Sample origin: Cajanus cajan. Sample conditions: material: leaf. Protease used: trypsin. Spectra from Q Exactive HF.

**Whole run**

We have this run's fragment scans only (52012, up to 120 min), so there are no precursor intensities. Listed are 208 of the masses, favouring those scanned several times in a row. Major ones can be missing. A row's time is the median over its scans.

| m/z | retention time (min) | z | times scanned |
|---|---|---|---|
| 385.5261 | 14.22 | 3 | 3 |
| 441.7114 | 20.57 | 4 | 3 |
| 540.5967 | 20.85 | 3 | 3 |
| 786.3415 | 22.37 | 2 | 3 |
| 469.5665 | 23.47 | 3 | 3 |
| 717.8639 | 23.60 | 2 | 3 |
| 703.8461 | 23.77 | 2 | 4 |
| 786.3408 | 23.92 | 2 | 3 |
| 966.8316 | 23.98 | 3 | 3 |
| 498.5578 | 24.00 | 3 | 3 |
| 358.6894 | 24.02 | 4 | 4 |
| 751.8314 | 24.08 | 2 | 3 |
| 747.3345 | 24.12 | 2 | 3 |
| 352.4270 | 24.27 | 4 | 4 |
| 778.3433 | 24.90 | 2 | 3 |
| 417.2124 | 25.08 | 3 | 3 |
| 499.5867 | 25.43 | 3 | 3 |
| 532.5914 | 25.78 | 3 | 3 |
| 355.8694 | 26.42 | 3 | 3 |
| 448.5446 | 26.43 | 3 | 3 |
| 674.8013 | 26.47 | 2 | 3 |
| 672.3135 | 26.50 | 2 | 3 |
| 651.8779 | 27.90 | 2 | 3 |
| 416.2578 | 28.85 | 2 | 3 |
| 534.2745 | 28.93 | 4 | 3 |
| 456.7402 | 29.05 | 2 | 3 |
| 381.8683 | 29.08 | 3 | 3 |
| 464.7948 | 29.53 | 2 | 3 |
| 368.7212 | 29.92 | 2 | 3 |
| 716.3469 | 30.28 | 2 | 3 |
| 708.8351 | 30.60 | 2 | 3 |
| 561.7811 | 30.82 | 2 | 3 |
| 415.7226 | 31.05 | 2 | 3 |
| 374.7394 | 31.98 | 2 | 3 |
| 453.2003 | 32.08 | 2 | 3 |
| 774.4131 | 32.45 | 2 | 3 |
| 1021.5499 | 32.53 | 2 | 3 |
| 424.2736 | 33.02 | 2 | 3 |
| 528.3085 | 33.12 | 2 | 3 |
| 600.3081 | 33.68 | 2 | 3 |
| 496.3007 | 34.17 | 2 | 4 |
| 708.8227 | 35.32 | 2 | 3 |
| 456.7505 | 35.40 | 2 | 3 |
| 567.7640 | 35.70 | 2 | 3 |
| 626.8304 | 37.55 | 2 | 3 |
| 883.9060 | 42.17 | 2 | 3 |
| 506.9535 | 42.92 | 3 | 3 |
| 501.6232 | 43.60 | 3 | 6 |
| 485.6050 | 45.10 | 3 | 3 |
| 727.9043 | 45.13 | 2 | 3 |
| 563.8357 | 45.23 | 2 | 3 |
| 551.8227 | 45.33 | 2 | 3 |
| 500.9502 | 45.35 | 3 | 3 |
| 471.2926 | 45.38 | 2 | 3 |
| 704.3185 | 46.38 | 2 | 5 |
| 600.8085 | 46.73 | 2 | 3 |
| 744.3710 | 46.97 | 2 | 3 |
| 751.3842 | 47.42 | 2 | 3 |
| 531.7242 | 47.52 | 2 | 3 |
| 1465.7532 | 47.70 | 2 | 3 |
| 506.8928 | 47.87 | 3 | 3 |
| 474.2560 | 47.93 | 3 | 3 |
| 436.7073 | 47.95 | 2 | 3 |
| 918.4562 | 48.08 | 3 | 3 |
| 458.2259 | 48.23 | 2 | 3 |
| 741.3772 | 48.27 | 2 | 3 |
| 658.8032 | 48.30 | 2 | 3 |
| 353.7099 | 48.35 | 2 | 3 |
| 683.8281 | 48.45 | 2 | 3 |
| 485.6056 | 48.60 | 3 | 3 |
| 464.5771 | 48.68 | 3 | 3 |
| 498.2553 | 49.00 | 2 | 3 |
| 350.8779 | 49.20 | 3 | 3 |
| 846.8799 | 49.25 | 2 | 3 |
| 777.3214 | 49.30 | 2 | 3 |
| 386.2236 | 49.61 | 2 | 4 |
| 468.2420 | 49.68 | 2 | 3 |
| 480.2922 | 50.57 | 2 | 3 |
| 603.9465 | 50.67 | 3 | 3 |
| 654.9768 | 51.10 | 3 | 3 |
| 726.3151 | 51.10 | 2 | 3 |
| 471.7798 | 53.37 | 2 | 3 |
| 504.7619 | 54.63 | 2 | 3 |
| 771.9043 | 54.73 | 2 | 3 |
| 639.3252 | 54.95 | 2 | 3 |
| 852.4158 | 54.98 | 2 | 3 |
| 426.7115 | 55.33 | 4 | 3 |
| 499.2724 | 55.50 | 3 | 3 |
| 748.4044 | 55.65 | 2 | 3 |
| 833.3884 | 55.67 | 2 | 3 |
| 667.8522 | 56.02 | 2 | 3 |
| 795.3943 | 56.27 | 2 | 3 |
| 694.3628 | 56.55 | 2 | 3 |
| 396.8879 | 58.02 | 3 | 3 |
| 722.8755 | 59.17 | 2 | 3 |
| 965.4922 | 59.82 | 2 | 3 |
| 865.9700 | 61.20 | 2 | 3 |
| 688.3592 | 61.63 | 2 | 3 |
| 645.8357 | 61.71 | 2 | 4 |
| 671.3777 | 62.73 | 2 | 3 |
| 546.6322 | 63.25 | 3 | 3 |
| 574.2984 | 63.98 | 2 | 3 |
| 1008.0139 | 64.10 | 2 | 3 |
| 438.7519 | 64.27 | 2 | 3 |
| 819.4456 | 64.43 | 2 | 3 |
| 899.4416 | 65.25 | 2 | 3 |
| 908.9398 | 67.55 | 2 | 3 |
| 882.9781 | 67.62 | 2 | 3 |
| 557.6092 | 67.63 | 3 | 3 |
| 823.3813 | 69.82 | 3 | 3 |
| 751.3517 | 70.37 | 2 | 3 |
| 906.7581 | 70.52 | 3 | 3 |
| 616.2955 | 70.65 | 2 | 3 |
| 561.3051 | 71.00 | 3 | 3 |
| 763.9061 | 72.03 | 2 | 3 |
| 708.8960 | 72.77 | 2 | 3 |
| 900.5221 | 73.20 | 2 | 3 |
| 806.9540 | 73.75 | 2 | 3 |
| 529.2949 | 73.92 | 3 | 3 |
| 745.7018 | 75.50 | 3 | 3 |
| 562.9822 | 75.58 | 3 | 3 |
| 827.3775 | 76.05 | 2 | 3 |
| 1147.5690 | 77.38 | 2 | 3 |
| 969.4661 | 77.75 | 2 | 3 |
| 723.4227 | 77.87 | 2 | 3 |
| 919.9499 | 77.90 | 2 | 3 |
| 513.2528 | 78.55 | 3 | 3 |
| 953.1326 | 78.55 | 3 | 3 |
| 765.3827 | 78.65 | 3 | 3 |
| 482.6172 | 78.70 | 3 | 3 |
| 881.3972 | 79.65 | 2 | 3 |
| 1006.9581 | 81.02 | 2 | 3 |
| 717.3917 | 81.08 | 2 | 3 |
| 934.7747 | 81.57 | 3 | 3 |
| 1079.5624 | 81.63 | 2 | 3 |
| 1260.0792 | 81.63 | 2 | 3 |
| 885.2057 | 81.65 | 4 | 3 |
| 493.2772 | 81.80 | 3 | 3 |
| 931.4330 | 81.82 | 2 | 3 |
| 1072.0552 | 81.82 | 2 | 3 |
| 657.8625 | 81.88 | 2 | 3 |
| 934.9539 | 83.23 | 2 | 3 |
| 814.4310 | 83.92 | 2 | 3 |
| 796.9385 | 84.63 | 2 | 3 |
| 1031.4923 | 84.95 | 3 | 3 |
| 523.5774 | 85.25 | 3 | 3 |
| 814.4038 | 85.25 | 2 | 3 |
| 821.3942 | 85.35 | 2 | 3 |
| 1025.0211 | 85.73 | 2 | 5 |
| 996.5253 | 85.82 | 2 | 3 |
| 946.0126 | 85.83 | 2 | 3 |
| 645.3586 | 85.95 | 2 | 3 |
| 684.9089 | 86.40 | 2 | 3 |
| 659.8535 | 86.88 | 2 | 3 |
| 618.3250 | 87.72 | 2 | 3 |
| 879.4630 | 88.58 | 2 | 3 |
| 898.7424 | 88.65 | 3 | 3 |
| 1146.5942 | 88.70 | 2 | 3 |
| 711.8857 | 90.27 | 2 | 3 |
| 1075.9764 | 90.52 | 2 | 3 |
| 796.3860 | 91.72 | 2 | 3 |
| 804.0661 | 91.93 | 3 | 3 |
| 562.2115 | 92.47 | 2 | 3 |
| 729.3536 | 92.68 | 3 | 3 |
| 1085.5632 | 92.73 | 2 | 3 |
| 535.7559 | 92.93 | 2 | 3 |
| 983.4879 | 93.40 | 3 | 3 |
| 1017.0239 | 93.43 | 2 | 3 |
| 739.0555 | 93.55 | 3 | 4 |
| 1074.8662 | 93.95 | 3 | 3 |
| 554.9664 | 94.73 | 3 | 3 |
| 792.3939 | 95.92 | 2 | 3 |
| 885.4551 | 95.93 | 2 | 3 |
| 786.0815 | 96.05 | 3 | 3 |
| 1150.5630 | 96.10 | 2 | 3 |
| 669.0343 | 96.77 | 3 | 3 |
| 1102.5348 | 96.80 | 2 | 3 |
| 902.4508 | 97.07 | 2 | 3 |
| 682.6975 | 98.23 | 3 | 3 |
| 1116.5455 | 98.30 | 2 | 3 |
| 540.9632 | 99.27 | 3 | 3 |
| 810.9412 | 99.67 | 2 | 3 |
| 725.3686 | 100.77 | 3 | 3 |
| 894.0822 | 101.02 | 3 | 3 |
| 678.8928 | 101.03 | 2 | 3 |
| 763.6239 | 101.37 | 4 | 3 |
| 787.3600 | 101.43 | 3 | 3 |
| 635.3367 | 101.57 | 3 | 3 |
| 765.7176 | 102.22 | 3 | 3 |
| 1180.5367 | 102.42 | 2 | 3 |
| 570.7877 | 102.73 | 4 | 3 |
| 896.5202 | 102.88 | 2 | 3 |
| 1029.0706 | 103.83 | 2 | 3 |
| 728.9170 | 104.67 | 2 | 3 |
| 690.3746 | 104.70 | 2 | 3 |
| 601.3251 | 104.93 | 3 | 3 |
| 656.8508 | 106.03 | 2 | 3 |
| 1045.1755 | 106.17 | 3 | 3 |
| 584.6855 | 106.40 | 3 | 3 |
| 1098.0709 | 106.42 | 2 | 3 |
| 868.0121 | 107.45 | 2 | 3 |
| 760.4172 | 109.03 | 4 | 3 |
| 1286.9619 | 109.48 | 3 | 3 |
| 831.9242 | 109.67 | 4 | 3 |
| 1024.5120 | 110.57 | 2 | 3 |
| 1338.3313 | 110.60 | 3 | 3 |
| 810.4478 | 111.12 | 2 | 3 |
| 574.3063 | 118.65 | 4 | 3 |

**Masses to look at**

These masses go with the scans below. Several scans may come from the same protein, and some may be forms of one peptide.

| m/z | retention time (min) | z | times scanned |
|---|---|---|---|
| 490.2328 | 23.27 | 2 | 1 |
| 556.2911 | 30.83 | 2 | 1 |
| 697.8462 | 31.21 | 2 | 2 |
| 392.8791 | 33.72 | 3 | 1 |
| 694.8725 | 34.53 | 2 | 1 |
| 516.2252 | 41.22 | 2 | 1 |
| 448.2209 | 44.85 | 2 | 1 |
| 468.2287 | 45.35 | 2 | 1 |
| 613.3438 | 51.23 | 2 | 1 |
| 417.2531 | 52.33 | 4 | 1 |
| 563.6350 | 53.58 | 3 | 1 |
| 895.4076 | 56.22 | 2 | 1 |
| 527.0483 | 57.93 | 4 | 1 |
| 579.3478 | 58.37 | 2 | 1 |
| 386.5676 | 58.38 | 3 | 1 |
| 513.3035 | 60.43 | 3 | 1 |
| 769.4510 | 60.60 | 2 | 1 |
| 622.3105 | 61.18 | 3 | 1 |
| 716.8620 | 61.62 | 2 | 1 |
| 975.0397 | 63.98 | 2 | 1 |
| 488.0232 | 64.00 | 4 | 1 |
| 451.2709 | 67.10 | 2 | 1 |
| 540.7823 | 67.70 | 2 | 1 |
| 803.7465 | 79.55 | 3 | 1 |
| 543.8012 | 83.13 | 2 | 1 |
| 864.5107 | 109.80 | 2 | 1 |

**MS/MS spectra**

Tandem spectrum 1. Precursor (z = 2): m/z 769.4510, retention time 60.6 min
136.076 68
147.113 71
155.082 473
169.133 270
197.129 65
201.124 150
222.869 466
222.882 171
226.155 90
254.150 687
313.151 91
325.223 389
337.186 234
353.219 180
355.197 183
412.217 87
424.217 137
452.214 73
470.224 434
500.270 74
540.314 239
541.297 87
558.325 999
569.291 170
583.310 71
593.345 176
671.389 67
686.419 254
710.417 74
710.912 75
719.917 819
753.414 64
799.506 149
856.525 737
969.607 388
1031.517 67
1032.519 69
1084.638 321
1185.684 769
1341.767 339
Peak assignments:
147.113  y1 +K
558.325  y5
686.419  y6 +K
799.506  y7 +L
856.525  y8 +G
969.607  y9 +I
1084.638  y10 +D
1185.684  y11 +T
593.345  y11^2
1341.767  y13 +GV
671.389  y13^2
719.917  y14^2 +P
197.129  b2 +VP
254.150  b3 +G
353.219  b4 +V
569.291  b6 +TD
540.314  y5-18
541.297  y5-17
710.912  y14-18^2
169.133  a2
226.155  a3
325.223  a4
155.082  PG internal
201.124  VT internal
313.151  PTN internal
355.197  PGVT internal
412.217  PTNV internal
470.224  PGVTD internal
583.310  PGVTDI internal
ID: VPGVTDIGLKPTNVK
Assignment confidence: high
Other contenders: none in contention

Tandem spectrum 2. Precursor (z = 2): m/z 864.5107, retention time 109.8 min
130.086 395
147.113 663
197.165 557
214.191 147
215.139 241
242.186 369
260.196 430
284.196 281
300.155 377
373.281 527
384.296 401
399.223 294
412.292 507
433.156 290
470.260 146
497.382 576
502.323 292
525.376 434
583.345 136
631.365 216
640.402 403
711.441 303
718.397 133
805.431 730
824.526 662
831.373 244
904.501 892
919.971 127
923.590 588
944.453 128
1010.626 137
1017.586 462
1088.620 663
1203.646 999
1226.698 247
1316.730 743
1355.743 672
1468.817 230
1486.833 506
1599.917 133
Peak assignments:
147.113  y1 +K
260.196  y2 +L
373.281  y3 +L
502.323  y4 +E
631.365  y5 +E
718.397  y6 +S
805.431  y7 +S
904.501  y8 +V
1017.586  y9 +I
1088.620  y10 +A
1203.646  y11 +D
1316.730  y12 +I
1486.833  y14 +GL
1599.917  y15 +L
242.186  b2 +KL
412.292  b4 +GL
525.376  b5 +I
640.402  b6 +D
711.441  b7 +A
824.526  b8 +I
923.590  b9 +V
1010.626  b10 +S
1226.698  b12 +SE
1355.743  b13 +E
1468.817  b14 +L
130.086  y1-17
214.191  a2
384.296  a4
497.382  a5
284.196  LGL internal
300.155  IDA internal
399.223  GLID internal
433.156  SSEE internal
ID: KLGLIDAIVSSEELLK
Assignment confidence: high
Other contenders: none in contention

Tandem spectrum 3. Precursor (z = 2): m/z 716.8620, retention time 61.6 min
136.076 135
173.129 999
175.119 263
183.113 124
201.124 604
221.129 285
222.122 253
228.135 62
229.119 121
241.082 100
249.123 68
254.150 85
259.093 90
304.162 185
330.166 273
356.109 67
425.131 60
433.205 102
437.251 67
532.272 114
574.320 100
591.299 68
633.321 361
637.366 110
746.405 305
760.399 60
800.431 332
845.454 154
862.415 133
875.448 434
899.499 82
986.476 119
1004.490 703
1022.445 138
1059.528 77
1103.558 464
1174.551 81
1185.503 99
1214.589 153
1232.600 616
Peak assignments:
175.119  y1 +R
304.162  y2 +E
433.205  y3 +E
532.272  y4 +V
633.321  y5 +T
746.405  y6 +L
875.448  y7 +E
1004.490  y8 +E
1103.558  y9 +V
1232.600  y10 +E
201.124  b2 +TV
330.166  b3 +E
986.476  y8-18
1214.589  y10-18
183.113  b2-18
173.129  a2
229.119  VE internal
241.082  EE-18 internal
259.093  EE internal
ID: TVEVEELTVEER
Assignment confidence: high
Other contenders: none in contention

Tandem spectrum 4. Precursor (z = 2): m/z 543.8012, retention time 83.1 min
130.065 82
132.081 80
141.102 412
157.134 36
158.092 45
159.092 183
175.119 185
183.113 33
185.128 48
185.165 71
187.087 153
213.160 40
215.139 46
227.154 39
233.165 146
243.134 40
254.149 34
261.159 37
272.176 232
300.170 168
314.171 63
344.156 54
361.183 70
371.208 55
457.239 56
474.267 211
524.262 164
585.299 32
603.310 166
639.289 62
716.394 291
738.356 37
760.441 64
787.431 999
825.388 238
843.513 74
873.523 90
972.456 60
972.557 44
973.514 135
Peak assignments:
175.119  y1 +R
361.183  y3 +GE
474.267  y4 +I
603.310  y5 +E
716.394  y6 +L
787.431  y7 +A
973.514  y8 +W
300.170  b2 +LW
371.208  b3 +A
158.092  y1-17
344.156  y3-17
457.239  y4-17
585.299  y5-18
272.176  a2
157.134  AL-28 internal
185.128  AL internal
215.139  LE-28 internal
243.134  LE internal
314.171  ALE internal
159.092  immonium W
ID: LWALEIGER
Assignment confidence: high
Other contenders: none in contention
Likely interfering peptide: LFSVDWYR, charge 2, m/z 543.27; its peaks: b2 261.159, y3 524.262, y4 639.289, y5 738.356, y6 825.388, y7 972.456

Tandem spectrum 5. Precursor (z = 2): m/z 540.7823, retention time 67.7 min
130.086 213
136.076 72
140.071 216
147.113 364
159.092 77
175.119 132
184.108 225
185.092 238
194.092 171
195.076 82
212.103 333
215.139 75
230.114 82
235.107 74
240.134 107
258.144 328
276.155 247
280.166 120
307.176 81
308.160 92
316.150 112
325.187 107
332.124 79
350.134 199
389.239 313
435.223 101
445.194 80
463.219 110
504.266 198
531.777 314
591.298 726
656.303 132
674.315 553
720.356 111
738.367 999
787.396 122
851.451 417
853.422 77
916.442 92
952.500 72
Peak assignments:
147.113  y1 +K
276.155  y2 +E
389.239  y3 +L
504.266  y4 +D
591.298  y5 +S
738.367  y6 +F
851.451  y7 +I
952.500  y8 +T
230.114  b2 +QT
130.086  y1-17
258.144  y2-18
720.356  y6-18
212.103  b2-18
325.187  b3-18
674.315  b6-18
787.396  b7-18
916.442  b8-18
531.777  precursor-18^2
215.139  TI internal
235.107  FS internal
316.150  SDL internal
332.124  FSD-18 internal
350.134  FSD internal
445.194  SDLE internal
463.219  IFSD internal
ID: QTIFSDLEK
Assignment confidence: high
Other contenders: none in contention

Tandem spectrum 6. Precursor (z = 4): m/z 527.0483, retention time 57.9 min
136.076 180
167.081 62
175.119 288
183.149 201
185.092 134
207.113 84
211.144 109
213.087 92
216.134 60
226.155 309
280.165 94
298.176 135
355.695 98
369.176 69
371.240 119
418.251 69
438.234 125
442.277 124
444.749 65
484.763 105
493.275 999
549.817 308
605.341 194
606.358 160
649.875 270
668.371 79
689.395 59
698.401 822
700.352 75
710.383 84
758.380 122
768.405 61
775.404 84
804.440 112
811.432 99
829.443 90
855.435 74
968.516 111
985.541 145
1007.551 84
Peak assignments:
175.119  y1 +R
418.251  y3 +SR
775.404  y6 +VEE
444.749  y7^2 +I
985.541  y8 +P
493.275  y8^2
549.817  y9^2 +L
606.358  y10^2 +I
649.875  y11^2 +S
698.401  y12^2 +P
804.440  y14^2 +PD
710.383  b7
355.695  b7^2
1007.551  b10 +PSI
758.380  y6-17
968.516  y8-17
484.763  y8-17^2
689.395  y12-18^2
167.081  PS-18 internal
183.149  LP-28 internal
185.092  PS internal
211.144  LP internal
213.087  PD internal
216.134  SK internal
226.155  KP internal
280.165  PSI-18 internal
298.176  PSI internal
438.234  PKPD internal
ID: GSKPKPDPSILPIVEESRR
Assignment confidence: high
Other contenders: none in contention

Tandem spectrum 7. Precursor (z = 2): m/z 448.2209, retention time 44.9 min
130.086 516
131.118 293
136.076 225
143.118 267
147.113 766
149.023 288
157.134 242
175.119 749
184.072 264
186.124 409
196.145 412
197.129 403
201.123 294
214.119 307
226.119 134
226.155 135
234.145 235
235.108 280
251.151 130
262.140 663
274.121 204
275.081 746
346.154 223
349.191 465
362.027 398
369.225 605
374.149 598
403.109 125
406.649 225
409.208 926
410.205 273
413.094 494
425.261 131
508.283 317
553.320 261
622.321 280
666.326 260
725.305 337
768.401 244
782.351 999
Peak assignments:
147.113  y1 +K
262.140  y2 +D
409.208  y3 +F
622.321  y5 +NV
782.351  y6 +C(cam)
274.121  b2 +IC(cam)
130.086  y1-17
374.149  C(cam)NV internal
ID: IC(cam)NVFDK
Assignment confidence: fairly high
Other contenders: none in contention

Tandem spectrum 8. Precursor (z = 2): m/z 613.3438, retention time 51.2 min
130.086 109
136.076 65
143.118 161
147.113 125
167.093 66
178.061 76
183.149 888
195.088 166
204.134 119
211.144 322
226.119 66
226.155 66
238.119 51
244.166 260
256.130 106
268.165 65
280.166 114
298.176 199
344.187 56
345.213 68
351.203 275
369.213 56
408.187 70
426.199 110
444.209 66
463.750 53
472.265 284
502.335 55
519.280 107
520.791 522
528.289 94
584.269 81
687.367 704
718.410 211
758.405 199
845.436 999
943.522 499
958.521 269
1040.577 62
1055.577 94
Peak assignments:
147.113  y1 +K
244.166  y2 +P
345.213  y3 +T
519.280  y5 +SS
687.367  y7 +PA
344.187  y7^2
758.405  y8 +A
845.436  y9 +S
958.521  y10 +L
1055.577  y11 +P
528.289  y11^2
268.165  b3 +GIP
130.086  y1-17
226.155  y2-18
143.118  a2
183.149  IP-28 internal
211.144  IP internal
238.119  SAP-18 internal
256.130  SAP internal
280.166  PLS-18 internal
298.176  PLS internal
369.213  PLSA internal
444.209  PASST internal
ID: GIPLSAPASSTPK
Assignment confidence: high
Other contenders: none in contention

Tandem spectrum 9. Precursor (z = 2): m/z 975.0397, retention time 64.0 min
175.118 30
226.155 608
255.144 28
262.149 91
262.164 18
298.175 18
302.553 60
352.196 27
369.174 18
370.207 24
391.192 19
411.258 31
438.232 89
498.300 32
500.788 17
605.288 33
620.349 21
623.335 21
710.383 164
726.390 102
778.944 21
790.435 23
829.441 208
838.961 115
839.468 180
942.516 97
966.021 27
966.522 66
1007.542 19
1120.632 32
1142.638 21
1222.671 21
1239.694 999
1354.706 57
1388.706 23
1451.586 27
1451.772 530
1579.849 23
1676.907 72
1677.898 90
Compared with scan 6, the neutral mass is about 156.10 Da lighter. Shared peaks include that scan's b7, b10 and y1. Shifted by that mass, divided by the ion's charge: scan 6's y3 to 262.149 (y2 here), y8 to 829.441 (y7 here), y12^2 to 620.349 (y11^2 here), y14^2 to 726.390 (y13^2 here).
Peak assignments:
175.118  y1 +R
262.149  y2 +S
391.192  y3 +E
829.441  y7
942.516  y8 +L
1142.638  y10 +SI
1239.694  y11 +P
620.349  y11^2
1354.706  y12 +D
1451.772  y13 +P
726.390  y13^2
1579.849  y14 +K
790.435  y14^2
1676.907  y15 +P
838.961  y15^2
370.207  b4
498.300  b5 +K
710.383  b7 +PD
1007.542  b10 +PSI
1120.632  b11 +L
1222.671  y11-17
255.144  b3-18
352.196  b4-18
966.021  precursor-18^2
966.522  precursor-17^2
226.155  KP internal
298.175  PSI internal
411.258  PSIL internal
438.232  PKPD internal
623.335  PDPSIL internal
839.468  y15^2 M+1
1677.898  y15 M+1
ID: GSKPKPDPSILPIVEESR
Assignment confidence: high
Other contenders: none in contention

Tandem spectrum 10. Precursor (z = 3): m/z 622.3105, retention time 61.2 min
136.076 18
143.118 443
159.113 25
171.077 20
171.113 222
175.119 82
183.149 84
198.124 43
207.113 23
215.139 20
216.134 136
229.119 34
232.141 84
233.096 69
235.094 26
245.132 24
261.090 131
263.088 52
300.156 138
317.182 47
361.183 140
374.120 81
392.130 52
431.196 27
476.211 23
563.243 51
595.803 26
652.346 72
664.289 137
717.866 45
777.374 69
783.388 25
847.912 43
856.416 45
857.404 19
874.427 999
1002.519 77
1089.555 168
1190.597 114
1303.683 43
Peak assignments:
175.119  y1 +R
232.141  y2 +G
361.183  y3 +E
476.211  y4 +D
563.243  y5 +S
664.289  y6 +T
777.374  y7 +I
874.427  y8 +P
1002.519  y9 +K
1089.555  y10 +S
1190.597  y11 +T
595.803  y11^2
1303.683  y12 +L
652.346  y12^2
717.866  y13^2 +M
783.388  y14^2 +M
847.912  y15^2 +E
171.113  b2 +AV
300.156  b3 +E
431.196  b4 +M
856.416  y8-18
857.404  y8-17
143.118  a2
198.124  SK-18 internal
215.139  LT internal
216.134  SK internal
229.119  VE internal
233.096  EM-28 internal
235.094  MM-28 internal
245.132  ML internal
261.090  EM internal
263.088  MM internal
317.182  TSK internal
374.120  EMM-18 internal
392.130  EMM internal
ID: AVEMMLTSKPITSDEGR
Assignment confidence: high
Other contenders: none in contention

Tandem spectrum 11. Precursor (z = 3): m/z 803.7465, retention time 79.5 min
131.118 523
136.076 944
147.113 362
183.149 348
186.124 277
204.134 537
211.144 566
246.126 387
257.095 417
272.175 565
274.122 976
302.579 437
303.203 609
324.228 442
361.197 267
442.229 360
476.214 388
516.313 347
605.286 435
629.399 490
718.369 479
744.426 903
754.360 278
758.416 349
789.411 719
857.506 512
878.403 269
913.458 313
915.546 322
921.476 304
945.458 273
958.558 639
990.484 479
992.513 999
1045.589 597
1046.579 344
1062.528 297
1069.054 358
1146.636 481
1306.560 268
Peak assignments:
147.113  y1 +K
204.134  y2 +G
303.203  y3 +V
516.313  y5 +NV
629.399  y6 +L
744.426  y7 +D
857.506  y8 +I
958.558  y9 +T
1045.589  y10 +S
1146.636  y11 +T
274.122  b2 +IC(cam)
605.286  b5 +PPH
878.403  b7 +C(cam)I
1062.528  b9 +LA
186.124  y2-18
246.126  a2
442.229  DLNV internal
718.369  PPHC(cam)IL internal
ID: IC(cam)PPHC(cam)ILASNTSTIDLNVVGK
Assignment confidence: fairly high
Other contenders: none in contention

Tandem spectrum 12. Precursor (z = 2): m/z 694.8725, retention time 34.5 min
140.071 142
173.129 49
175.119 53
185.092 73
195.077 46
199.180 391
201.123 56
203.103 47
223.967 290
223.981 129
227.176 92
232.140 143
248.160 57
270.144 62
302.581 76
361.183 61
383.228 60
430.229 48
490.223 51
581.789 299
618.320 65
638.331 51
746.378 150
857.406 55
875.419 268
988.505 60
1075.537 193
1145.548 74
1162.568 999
Peak assignments:
175.119  y1 +R
232.140  y2 +G
361.183  y3 +E
490.223  y4 +E
618.320  y5 +K
746.378  y6 +Q
875.419  y7 +E
988.505  y8 +I
1075.537  y9 +S
1162.568  y10 +S
581.789  y10^2
638.331  y11^2 +I
227.176  b2 +II
857.406  y7-18
1145.548  y10-17
383.228  b4-18
199.180  a2
173.129  IS-28 internal
201.123  IS internal
ID: IISSIEQKEEGR
Assignment confidence: high
Other contenders: none in contention

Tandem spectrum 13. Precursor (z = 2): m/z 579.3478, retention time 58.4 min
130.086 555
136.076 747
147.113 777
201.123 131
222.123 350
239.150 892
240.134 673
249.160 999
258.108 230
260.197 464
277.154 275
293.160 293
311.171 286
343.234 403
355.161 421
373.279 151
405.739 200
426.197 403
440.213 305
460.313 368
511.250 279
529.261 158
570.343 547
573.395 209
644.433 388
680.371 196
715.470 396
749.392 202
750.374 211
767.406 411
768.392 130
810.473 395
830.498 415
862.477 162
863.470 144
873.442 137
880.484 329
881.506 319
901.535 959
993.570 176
Peak assignments:
147.113  y1 +K
260.197  y2 +L
373.279  y3 +L
460.313  y4 +S
573.395  y5 +L
644.433  y6 +A
715.470  y7 +A
830.498  y8 +D
901.535  y9 +A
130.086  y1-17
239.150  b2-18
240.134  b2-17
311.171  b3-17
426.197  b4-17
680.371  b7-18
767.406  b8-18
768.392  b8-17
880.484  b9-18
993.570  b10-18
570.343  precursor-18^2
201.123  LS internal
258.108  ADA internal
ID: QKADAALSLLK
Assignment confidence: high
Other contenders: none in contention

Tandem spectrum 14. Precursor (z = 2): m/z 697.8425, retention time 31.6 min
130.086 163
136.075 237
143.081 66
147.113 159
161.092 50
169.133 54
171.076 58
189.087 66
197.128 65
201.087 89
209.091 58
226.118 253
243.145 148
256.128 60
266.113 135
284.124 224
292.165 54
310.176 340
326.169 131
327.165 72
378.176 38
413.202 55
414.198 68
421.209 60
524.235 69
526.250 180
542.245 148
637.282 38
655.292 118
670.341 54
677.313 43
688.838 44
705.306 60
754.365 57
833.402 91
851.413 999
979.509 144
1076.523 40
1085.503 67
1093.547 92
Peak assignments:
147.113  y1 +K
310.176  y2 +Y
526.250  y4 +SE
655.292  y5 +E
754.365  y6 +V
851.413  y7 +P
979.509  y8 +K
1093.547  y9 +N
201.087  b2 +(ac)-AS
1085.503  b10
130.086  y1-17
292.165  y2-18
421.209  y3-18
637.282  y5-18
833.402  y7-18
1076.523  y9-17
284.124  b3-18
688.838  precursor-18^2
161.092  ST-28 internal
169.133  PV-28 internal
171.076  ST-18 internal
189.087  ST internal
197.128  PV internal
243.145  NK internal
326.169  PVE internal
413.202  PVES internal
542.245  PVESE internal
705.306  PVESEY internal
136.075  immonium Y
ID: (ac)-ASTNKPVESEYK
Assignment confidence: high
Other contenders: none in contention

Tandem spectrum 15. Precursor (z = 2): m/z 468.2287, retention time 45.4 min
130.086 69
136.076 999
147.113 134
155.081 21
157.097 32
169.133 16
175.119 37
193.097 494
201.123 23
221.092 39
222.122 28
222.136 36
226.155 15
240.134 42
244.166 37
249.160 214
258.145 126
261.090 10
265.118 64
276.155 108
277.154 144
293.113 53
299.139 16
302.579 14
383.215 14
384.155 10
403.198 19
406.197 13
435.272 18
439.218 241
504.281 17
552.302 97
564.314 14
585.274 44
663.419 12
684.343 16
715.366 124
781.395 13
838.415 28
Peak assignments:
147.113  y1 +K
276.155  y2 +E
439.218  y3 +Y
552.302  y4 +I
715.366  y5 +Y
221.092  b2 +GY
384.155  b3 +Y
130.086  y1-17
258.145  y2-18
193.097  a2
249.160  YI-28 internal
265.118  YE-28 internal
277.154  YI internal
293.113  YE internal
406.197  IYE internal
136.076  immonium Y
ID: GYYIYEK
Assignment confidence: high
Other contenders: none in contention

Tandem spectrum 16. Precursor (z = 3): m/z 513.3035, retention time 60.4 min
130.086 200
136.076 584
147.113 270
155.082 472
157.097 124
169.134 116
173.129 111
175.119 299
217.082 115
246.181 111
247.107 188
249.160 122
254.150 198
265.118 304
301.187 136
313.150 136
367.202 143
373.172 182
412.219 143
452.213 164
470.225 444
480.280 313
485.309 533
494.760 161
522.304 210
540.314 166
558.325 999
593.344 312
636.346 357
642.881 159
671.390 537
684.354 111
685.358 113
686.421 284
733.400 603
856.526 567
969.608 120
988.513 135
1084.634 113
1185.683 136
The same neutral mass as scan 1, at another charge and at about the same time. The peaks in common include scan 1's y5, y6, y8, y9, y10, y11, y11^2 and y13^2.
Peak assignments:
147.113  y1 +K
246.181  y2 +V
558.325  y5 +PTN
686.421  y6 +K
856.526  y8 +GL
969.608  y9 +I
485.309  y9^2
1084.634  y10 +D
1185.683  y11 +T
593.344  y11^2
642.881  y12^2 +V
671.390  y13^2 +G
480.280  y14^3 +P
254.150  b3 +VPG
130.086  y1-17
540.314  y5-18
169.134  a2
155.082  PG internal
157.097  GV internal
217.082  TD internal
313.150  PTN internal
373.172  GVTD internal
412.219  PTNV internal
470.225  PGVTD internal
ID: VPGVTDIGLKPTNVK
Assignment confidence: high
Other contenders: none in contention

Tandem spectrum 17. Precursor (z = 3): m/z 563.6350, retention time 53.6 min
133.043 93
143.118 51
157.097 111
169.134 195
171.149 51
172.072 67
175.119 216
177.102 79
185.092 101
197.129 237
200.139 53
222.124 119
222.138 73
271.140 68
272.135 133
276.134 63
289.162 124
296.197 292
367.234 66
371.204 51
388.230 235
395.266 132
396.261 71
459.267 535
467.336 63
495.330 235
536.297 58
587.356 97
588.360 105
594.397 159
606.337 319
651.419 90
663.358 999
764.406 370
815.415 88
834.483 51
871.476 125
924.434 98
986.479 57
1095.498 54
Peak assignments:
175.119  y1 +R
289.162  y2 +N
388.230  y3 +V
459.267  y4 +A
606.337  y5 +F
663.358  y6 +G
764.406  y7 +T
924.434  y8 +C(cam)
1095.498  y10 +GN
200.139  b2 +KA
396.261  b4 +PV
495.330  b5 +V
594.397  b6 +V
651.419  b7 +G
272.135  y2-17
371.204  y3-17
467.336  a5
157.097  VG internal
169.134  PV-28 internal
172.072  GN internal
197.129  PV internal
271.140  VGN internal
276.134  GFA internal
296.197  PVV internal
367.234  APVV internal
395.266  PVVV internal
133.043  immonium C(cam)
ID: KAPVVVGNC(cam)TGFAVNR
Assignment confidence: high
Other contenders: none in contention

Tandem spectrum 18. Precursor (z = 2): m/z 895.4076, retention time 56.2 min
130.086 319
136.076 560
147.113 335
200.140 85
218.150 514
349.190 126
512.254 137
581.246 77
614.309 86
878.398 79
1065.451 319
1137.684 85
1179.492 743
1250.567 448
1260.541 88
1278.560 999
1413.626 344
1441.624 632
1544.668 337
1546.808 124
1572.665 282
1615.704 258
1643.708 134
Peak assignments:
147.113  y1 +K
218.150  y2 +A
349.190  y3 +M
512.254  y4 +Y
1065.451  b9
1179.492  b10 +N
1278.560  b11 +V
1441.624  b12 +Y
1572.665  b13 +M
1643.708  b14 +A
130.086  y1-17
200.140  y2-18
581.246  b10-18^2
1260.541  b11-18
1250.567  a11
1413.626  a12
1544.668  a13
1615.704  a14
136.076  immonium Y
ID: (ac)-AATDYSREENVYMAK
Assignment confidence: fairly high
Other contenders: none in contention

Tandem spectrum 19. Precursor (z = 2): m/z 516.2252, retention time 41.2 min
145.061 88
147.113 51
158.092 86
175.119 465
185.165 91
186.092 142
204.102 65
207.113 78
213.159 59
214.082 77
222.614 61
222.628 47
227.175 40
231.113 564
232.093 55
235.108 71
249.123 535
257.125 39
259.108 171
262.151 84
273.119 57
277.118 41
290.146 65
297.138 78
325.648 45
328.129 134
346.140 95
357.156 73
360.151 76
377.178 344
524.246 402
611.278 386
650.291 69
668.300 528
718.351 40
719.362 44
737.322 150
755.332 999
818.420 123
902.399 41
Peak assignments:
175.119  y1 +R
290.146  y2 +D
377.178  y3 +S
524.246  y4 +F
611.278  y5 +S
668.300  y6 +G
755.332  y7 +S
902.399  y8 +F
277.118  b2 +EF
158.092  y1-17
273.119  y2-17
360.151  y3-17
297.138  y5-18^2
650.291  y6-18
325.648  y6-18^2
737.322  y7-18
259.108  b2-18
346.140  b3-18
249.123  a2
145.061  SG internal
207.113  FS-28 internal
214.082  SGS-18 internal
232.093  SGS internal
235.108  FS internal
ID: EFSGSFSDR
Assignment confidence: high
Other contenders: none in contention

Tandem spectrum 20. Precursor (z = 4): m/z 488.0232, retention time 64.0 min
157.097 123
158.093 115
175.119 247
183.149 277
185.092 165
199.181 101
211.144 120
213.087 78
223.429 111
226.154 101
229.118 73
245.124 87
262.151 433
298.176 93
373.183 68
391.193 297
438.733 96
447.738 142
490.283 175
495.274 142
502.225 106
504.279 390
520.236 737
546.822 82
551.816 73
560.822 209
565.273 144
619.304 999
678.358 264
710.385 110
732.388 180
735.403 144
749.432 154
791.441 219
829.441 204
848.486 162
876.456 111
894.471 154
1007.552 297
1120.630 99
The same neutral mass as scan 9, at another charge and at about the same time. The peaks in common include scan 9's b7, b10, b11, y1, y2, y3 and y7.
Peak assignments:
175.119  y1 +R
262.151  y2 +S
391.193  y3 +E
520.236  y4 +E
619.304  y5 +V
732.388  y6 +I
829.441  y7 +P
710.385  b7
894.471  b9 +PS
447.738  b9^2
1007.552  b10 +I
504.279  b10^2
1120.630  b11 +L
560.822  b11^2
158.093  y1-17
245.124  y2-17
373.183  y3-18
502.225  y4-18
876.456  b9-18
438.733  b9-18^2
495.274  b10-18^2
551.816  b11-18^2
157.097  PS-28 internal
183.149  LP-28 internal
185.092  PS internal
211.144  LP internal
213.087  PD internal
226.154  KP internal
229.118  VE internal
298.176  PSI internal
ID: GSKPKPDPSILPIVEESR
Assignment confidence: high
Other contenders: none in contention

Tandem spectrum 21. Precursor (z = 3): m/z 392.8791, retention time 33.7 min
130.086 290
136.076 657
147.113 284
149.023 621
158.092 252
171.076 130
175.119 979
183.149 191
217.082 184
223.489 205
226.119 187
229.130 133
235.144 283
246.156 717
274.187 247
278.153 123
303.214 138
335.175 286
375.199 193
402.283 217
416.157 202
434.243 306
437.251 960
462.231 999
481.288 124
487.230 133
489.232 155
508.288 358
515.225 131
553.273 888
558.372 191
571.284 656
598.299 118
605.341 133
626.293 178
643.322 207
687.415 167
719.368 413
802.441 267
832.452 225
Peak assignments:
175.119  y1 +R
246.156  y2 +A
375.199  y3 +E
462.231  y4 +S
719.368  y7 +GSL
832.452  y8 +I
278.153  y8^3
217.082  b2 +TD
158.092  y1-17
229.130  y2-17
ID: TDKIGSLSEAR
Assignment confidence: high
Other contenders: none in contention

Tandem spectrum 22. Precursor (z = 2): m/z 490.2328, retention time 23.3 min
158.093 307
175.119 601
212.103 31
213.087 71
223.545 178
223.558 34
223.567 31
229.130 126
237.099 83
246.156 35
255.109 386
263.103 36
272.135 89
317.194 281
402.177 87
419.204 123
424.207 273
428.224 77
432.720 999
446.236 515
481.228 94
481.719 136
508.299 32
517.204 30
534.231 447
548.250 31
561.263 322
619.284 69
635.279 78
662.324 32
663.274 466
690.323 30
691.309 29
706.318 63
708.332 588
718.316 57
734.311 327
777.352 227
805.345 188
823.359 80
Peak assignments:
175.119  y1 +R
246.156  y2 +A
317.194  y3 +A
446.236  y4 +E
561.263  y5 +D
708.332  y6 +F
432.720  y7^2 +R
272.135  b2 +DR
419.204  b3 +F
534.231  b4 +D
663.274  b5 +E
734.311  b6 +A
805.345  b7 +A
158.093  y1-17
229.130  y2-17
428.224  y4-18
690.323  y6-18
691.309  y6-17
424.207  y7-17^2
255.109  b2-17
402.177  b3-17
517.204  b4-17
635.279  a5
706.318  a6
777.352  a7
481.228  precursor-18^2
481.719  precursor-17^2
263.103  FD internal
548.250  RFDE internal
ID: DRFDEAAR
Assignment confidence: high
Other contenders: none in contention

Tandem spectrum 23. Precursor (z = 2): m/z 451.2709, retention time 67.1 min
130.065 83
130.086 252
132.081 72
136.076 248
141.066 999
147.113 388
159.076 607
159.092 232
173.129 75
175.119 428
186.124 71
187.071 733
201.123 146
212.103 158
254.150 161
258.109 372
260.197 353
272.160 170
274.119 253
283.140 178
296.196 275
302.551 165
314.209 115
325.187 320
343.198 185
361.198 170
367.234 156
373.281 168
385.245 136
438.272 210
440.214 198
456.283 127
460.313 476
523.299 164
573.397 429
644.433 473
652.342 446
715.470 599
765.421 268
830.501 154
Against scan 13, this peptide measures about 256.15 Da lighter. Recurring here: scan 13's y1, y2, y3, y4, y5, y6, y7 and y8.
Peak assignments:
147.113  y1 +K
260.197  y2 +L
373.281  y3 +L
460.313  y4 +S
573.397  y5 +L
644.433  y6 +A
715.470  y7 +A
830.501  y8 +D
187.071  b2 +AD
258.109  b3 +A
130.086  y1-17
314.209  y6-17^2
159.076  a2
173.129  LS-28 internal
201.123  LS internal
254.150  ALS-18 internal
272.160  ALS internal
343.198  AALS internal
385.245  ALSL internal
ID: ADAALSLLK
Assignment confidence: high
Other contenders: none in contention

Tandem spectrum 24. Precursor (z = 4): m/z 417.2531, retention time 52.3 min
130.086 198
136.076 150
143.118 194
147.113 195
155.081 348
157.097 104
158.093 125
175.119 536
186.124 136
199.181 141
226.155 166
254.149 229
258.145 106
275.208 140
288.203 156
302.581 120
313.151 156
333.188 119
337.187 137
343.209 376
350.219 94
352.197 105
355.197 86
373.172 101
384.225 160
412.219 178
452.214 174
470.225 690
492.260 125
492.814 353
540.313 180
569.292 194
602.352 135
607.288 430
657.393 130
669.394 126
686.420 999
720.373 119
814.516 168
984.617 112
Compared with scan 16, the neutral mass is about 128.09 Da heavier. Shared peaks include that scan's b3 and y1. Moved by the same mass, divided by the ion's charge: that scan's y5 to 686.420 (y6 here), y6 to 814.516 (y7 here), y8 to 984.617 (y9 here), y11^2 to 657.393 (y12^2 here).
Peak assignments:
147.113  y1 +K
275.208  y2 +K
686.420  y6
814.516  y7 +K
984.617  y9 +GL
492.814  y9^2
657.393  y12^2 +TDI
254.149  b3 +VPG
569.292  b6 +VTD
130.086  y1-17
669.394  y6-17
226.155  a3
258.145  GVT internal
313.151  PTN internal
355.197  PGVT internal
373.172  GVTD internal
412.219  PTNV internal
470.225  PGVTD internal
540.313  PTNVK internal
ID: VPGVTDIGLKPTNVKK
Assignment confidence: high
Other contenders: none in contention

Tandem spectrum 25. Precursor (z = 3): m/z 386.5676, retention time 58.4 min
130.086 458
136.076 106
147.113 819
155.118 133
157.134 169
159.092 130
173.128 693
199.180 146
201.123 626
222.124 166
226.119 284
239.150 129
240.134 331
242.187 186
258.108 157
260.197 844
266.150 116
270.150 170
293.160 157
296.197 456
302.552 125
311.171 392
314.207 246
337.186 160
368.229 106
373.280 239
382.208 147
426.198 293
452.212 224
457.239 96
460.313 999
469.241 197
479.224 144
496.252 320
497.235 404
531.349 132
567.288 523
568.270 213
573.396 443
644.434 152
The same neutral mass as scan 13, at another charge and at about the same time. Recurring here: scan 13's y1, y2, y3, y4, y5 and y6.
Peak assignments:
147.113  y1 +K
260.197  y2 +L
373.280  y3 +L
460.313  y4 +S
573.396  y5 +L
644.434  y6 +A
130.086  y1-17
242.187  y2-18
314.207  y6-17^2
239.150  b2-18
240.134  b2-17
311.171  b3-17
426.198  b4-17
496.252  b5-18
497.235  b5-17
567.288  b6-18
568.270  b6-17
173.128  LS-28 internal
201.123  LS internal
258.108  ADA internal
ID: QKADAALSLLK
Assignment confidence: high
Other contenders: none in contention

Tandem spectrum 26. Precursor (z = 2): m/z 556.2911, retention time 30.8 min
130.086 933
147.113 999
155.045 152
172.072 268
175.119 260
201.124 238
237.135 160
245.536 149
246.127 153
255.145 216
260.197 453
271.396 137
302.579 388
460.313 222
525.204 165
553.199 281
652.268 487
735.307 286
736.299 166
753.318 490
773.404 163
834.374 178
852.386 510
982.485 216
Peak assignments:
147.113  y1 +K
260.197  y2 +I
460.313  y4 +TV
172.072  b2 +GN
553.199  b5 +EDH
652.268  b6 +V
753.318  b7 +T
852.386  b8 +V
130.086  y1-17
155.045  b2-17
735.307  b7-18
834.374  b8-18
525.204  a5
201.124  VT internal
237.135  HV internal
ID: GNEDHVTVIK
Assignment confidence: high
Other contenders: none in contention

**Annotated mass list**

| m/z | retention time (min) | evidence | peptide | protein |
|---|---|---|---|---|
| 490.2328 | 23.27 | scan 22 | DRFDEAAR | Peroxisomal fatty acid beta-oxidation multifunctional protein (A0A151TIU1) |
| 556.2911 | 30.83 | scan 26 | GNEDHVTVIK | 14-3-3-like protein E (A0A151TDK8) |
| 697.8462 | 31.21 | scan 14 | (ac)-ASTNKPVESEYK | CASP-like protein (A0A151STG1) |
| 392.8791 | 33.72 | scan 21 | TDKIGSLSEAR | Peroxisomal fatty acid beta-oxidation multifunctional protein (A0A151TIU1) |
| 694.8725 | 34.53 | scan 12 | IISSIEQKEEGR | 14-3-3-like protein E (A0A151TDK8) |
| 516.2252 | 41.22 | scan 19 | EFSGSFSDR | Peroxisomal fatty acid beta-oxidation multifunctional protein (A0A151TIU1) |
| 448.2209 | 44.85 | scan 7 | IC(cam)NVFDK | CASP-like protein (A0A151STG1) |
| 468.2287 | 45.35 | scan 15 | GYYIYEK | Peroxisomal fatty acid beta-oxidation multifunctional protein (A0A151TIU1) |
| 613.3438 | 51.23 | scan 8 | GIPLSAPASSTPK | Peroxisomal fatty acid beta-oxidation multifunctional protein (A0A151TIU1) |
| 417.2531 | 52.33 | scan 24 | VPGVTDIGLKPTNVKK | Peroxisomal fatty acid beta-oxidation multifunctional protein (A0A151TIU1) |
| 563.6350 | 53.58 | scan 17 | KAPVVVGNC(cam)TGFAVNR | Peroxisomal fatty acid beta-oxidation multifunctional protein (A0A151TIU1) |
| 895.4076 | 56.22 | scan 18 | (ac)-AATDYSREENVYMAK | 14-3-3-like protein E (A0A151TDK8) |
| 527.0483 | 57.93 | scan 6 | GSKPKPDPSILPIVEESRR | Peroxisomal fatty acid beta-oxidation multifunctional protein (A0A151TIU1) |
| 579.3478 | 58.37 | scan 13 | QKADAALSLLK | Peroxisomal fatty acid beta-oxidation multifunctional protein (A0A151TIU1) |
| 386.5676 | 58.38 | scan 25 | QKADAALSLLK | Peroxisomal fatty acid beta-oxidation multifunctional protein (A0A151TIU1) |
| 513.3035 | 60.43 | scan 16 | VPGVTDIGLKPTNVK | Peroxisomal fatty acid beta-oxidation multifunctional protein (A0A151TIU1) |
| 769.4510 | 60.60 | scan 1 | VPGVTDIGLKPTNVK | Peroxisomal fatty acid beta-oxidation multifunctional protein (A0A151TIU1) |
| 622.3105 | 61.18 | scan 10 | AVEMMLTSKPITSDEGR | Peroxisomal fatty acid beta-oxidation multifunctional protein (A0A151TIU1) |
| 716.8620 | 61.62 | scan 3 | TVEVEELTVEER | 14-3-3-like protein E (A0A151TDK8) |
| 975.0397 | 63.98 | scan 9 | GSKPKPDPSILPIVEESR | Peroxisomal fatty acid beta-oxidation multifunctional protein (A0A151TIU1) |
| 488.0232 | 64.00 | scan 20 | GSKPKPDPSILPIVEESR | Peroxisomal fatty acid beta-oxidation multifunctional protein (A0A151TIU1) |
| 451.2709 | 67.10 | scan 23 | ADAALSLLK | Peroxisomal fatty acid beta-oxidation multifunctional protein (A0A151TIU1) |
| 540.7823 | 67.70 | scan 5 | QTIFSDLEK | Peroxisomal fatty acid beta-oxidation multifunctional protein (A0A151TIU1) |
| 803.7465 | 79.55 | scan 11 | IC(cam)PPHC(cam)ILASNTSTIDLNVVGK | Peroxisomal fatty acid beta-oxidation multifunctional protein (A0A151TIU1) |
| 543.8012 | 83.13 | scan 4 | LWALEIGER | Peroxisomal fatty acid beta-oxidation multifunctional protein (A0A151TIU1) |
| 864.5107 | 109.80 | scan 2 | KLGLIDAIVSSEELLK | Peroxisomal fatty acid beta-oxidation multifunctional protein (A0A151TIU1) |

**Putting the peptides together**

- Scans 1, 2, 4, 5, 6, 8, 9, 10, 11, 13, 15, 16, 17, 19, 20, 21, 22, 23, 24 and 25: 17 peptides of Peroxisomal fatty acid beta-oxidation multifunctional protein (KK1_013290, A0A151TIU1). These scans cover residues 38-45, 159-191, 195-203, 214-224, 295-310, 367-377, 403-433, 481-496, 549-557, 580-605 and 707-719 of its 724 residues.
- Scans 3, 12, 18 and 26: 4 peptides of 14-3-3-like protein E (KK1_019704, A0A151TDK8). These scans cover residues 2-16, 37-48 and 68-89 of its 262 residues.
- Scans 7 and 14: 2 peptides of CASP-like protein (KK1_004339, A0A151STG1). These scans cover residues 2-13 and 151-157 of its 193 residues.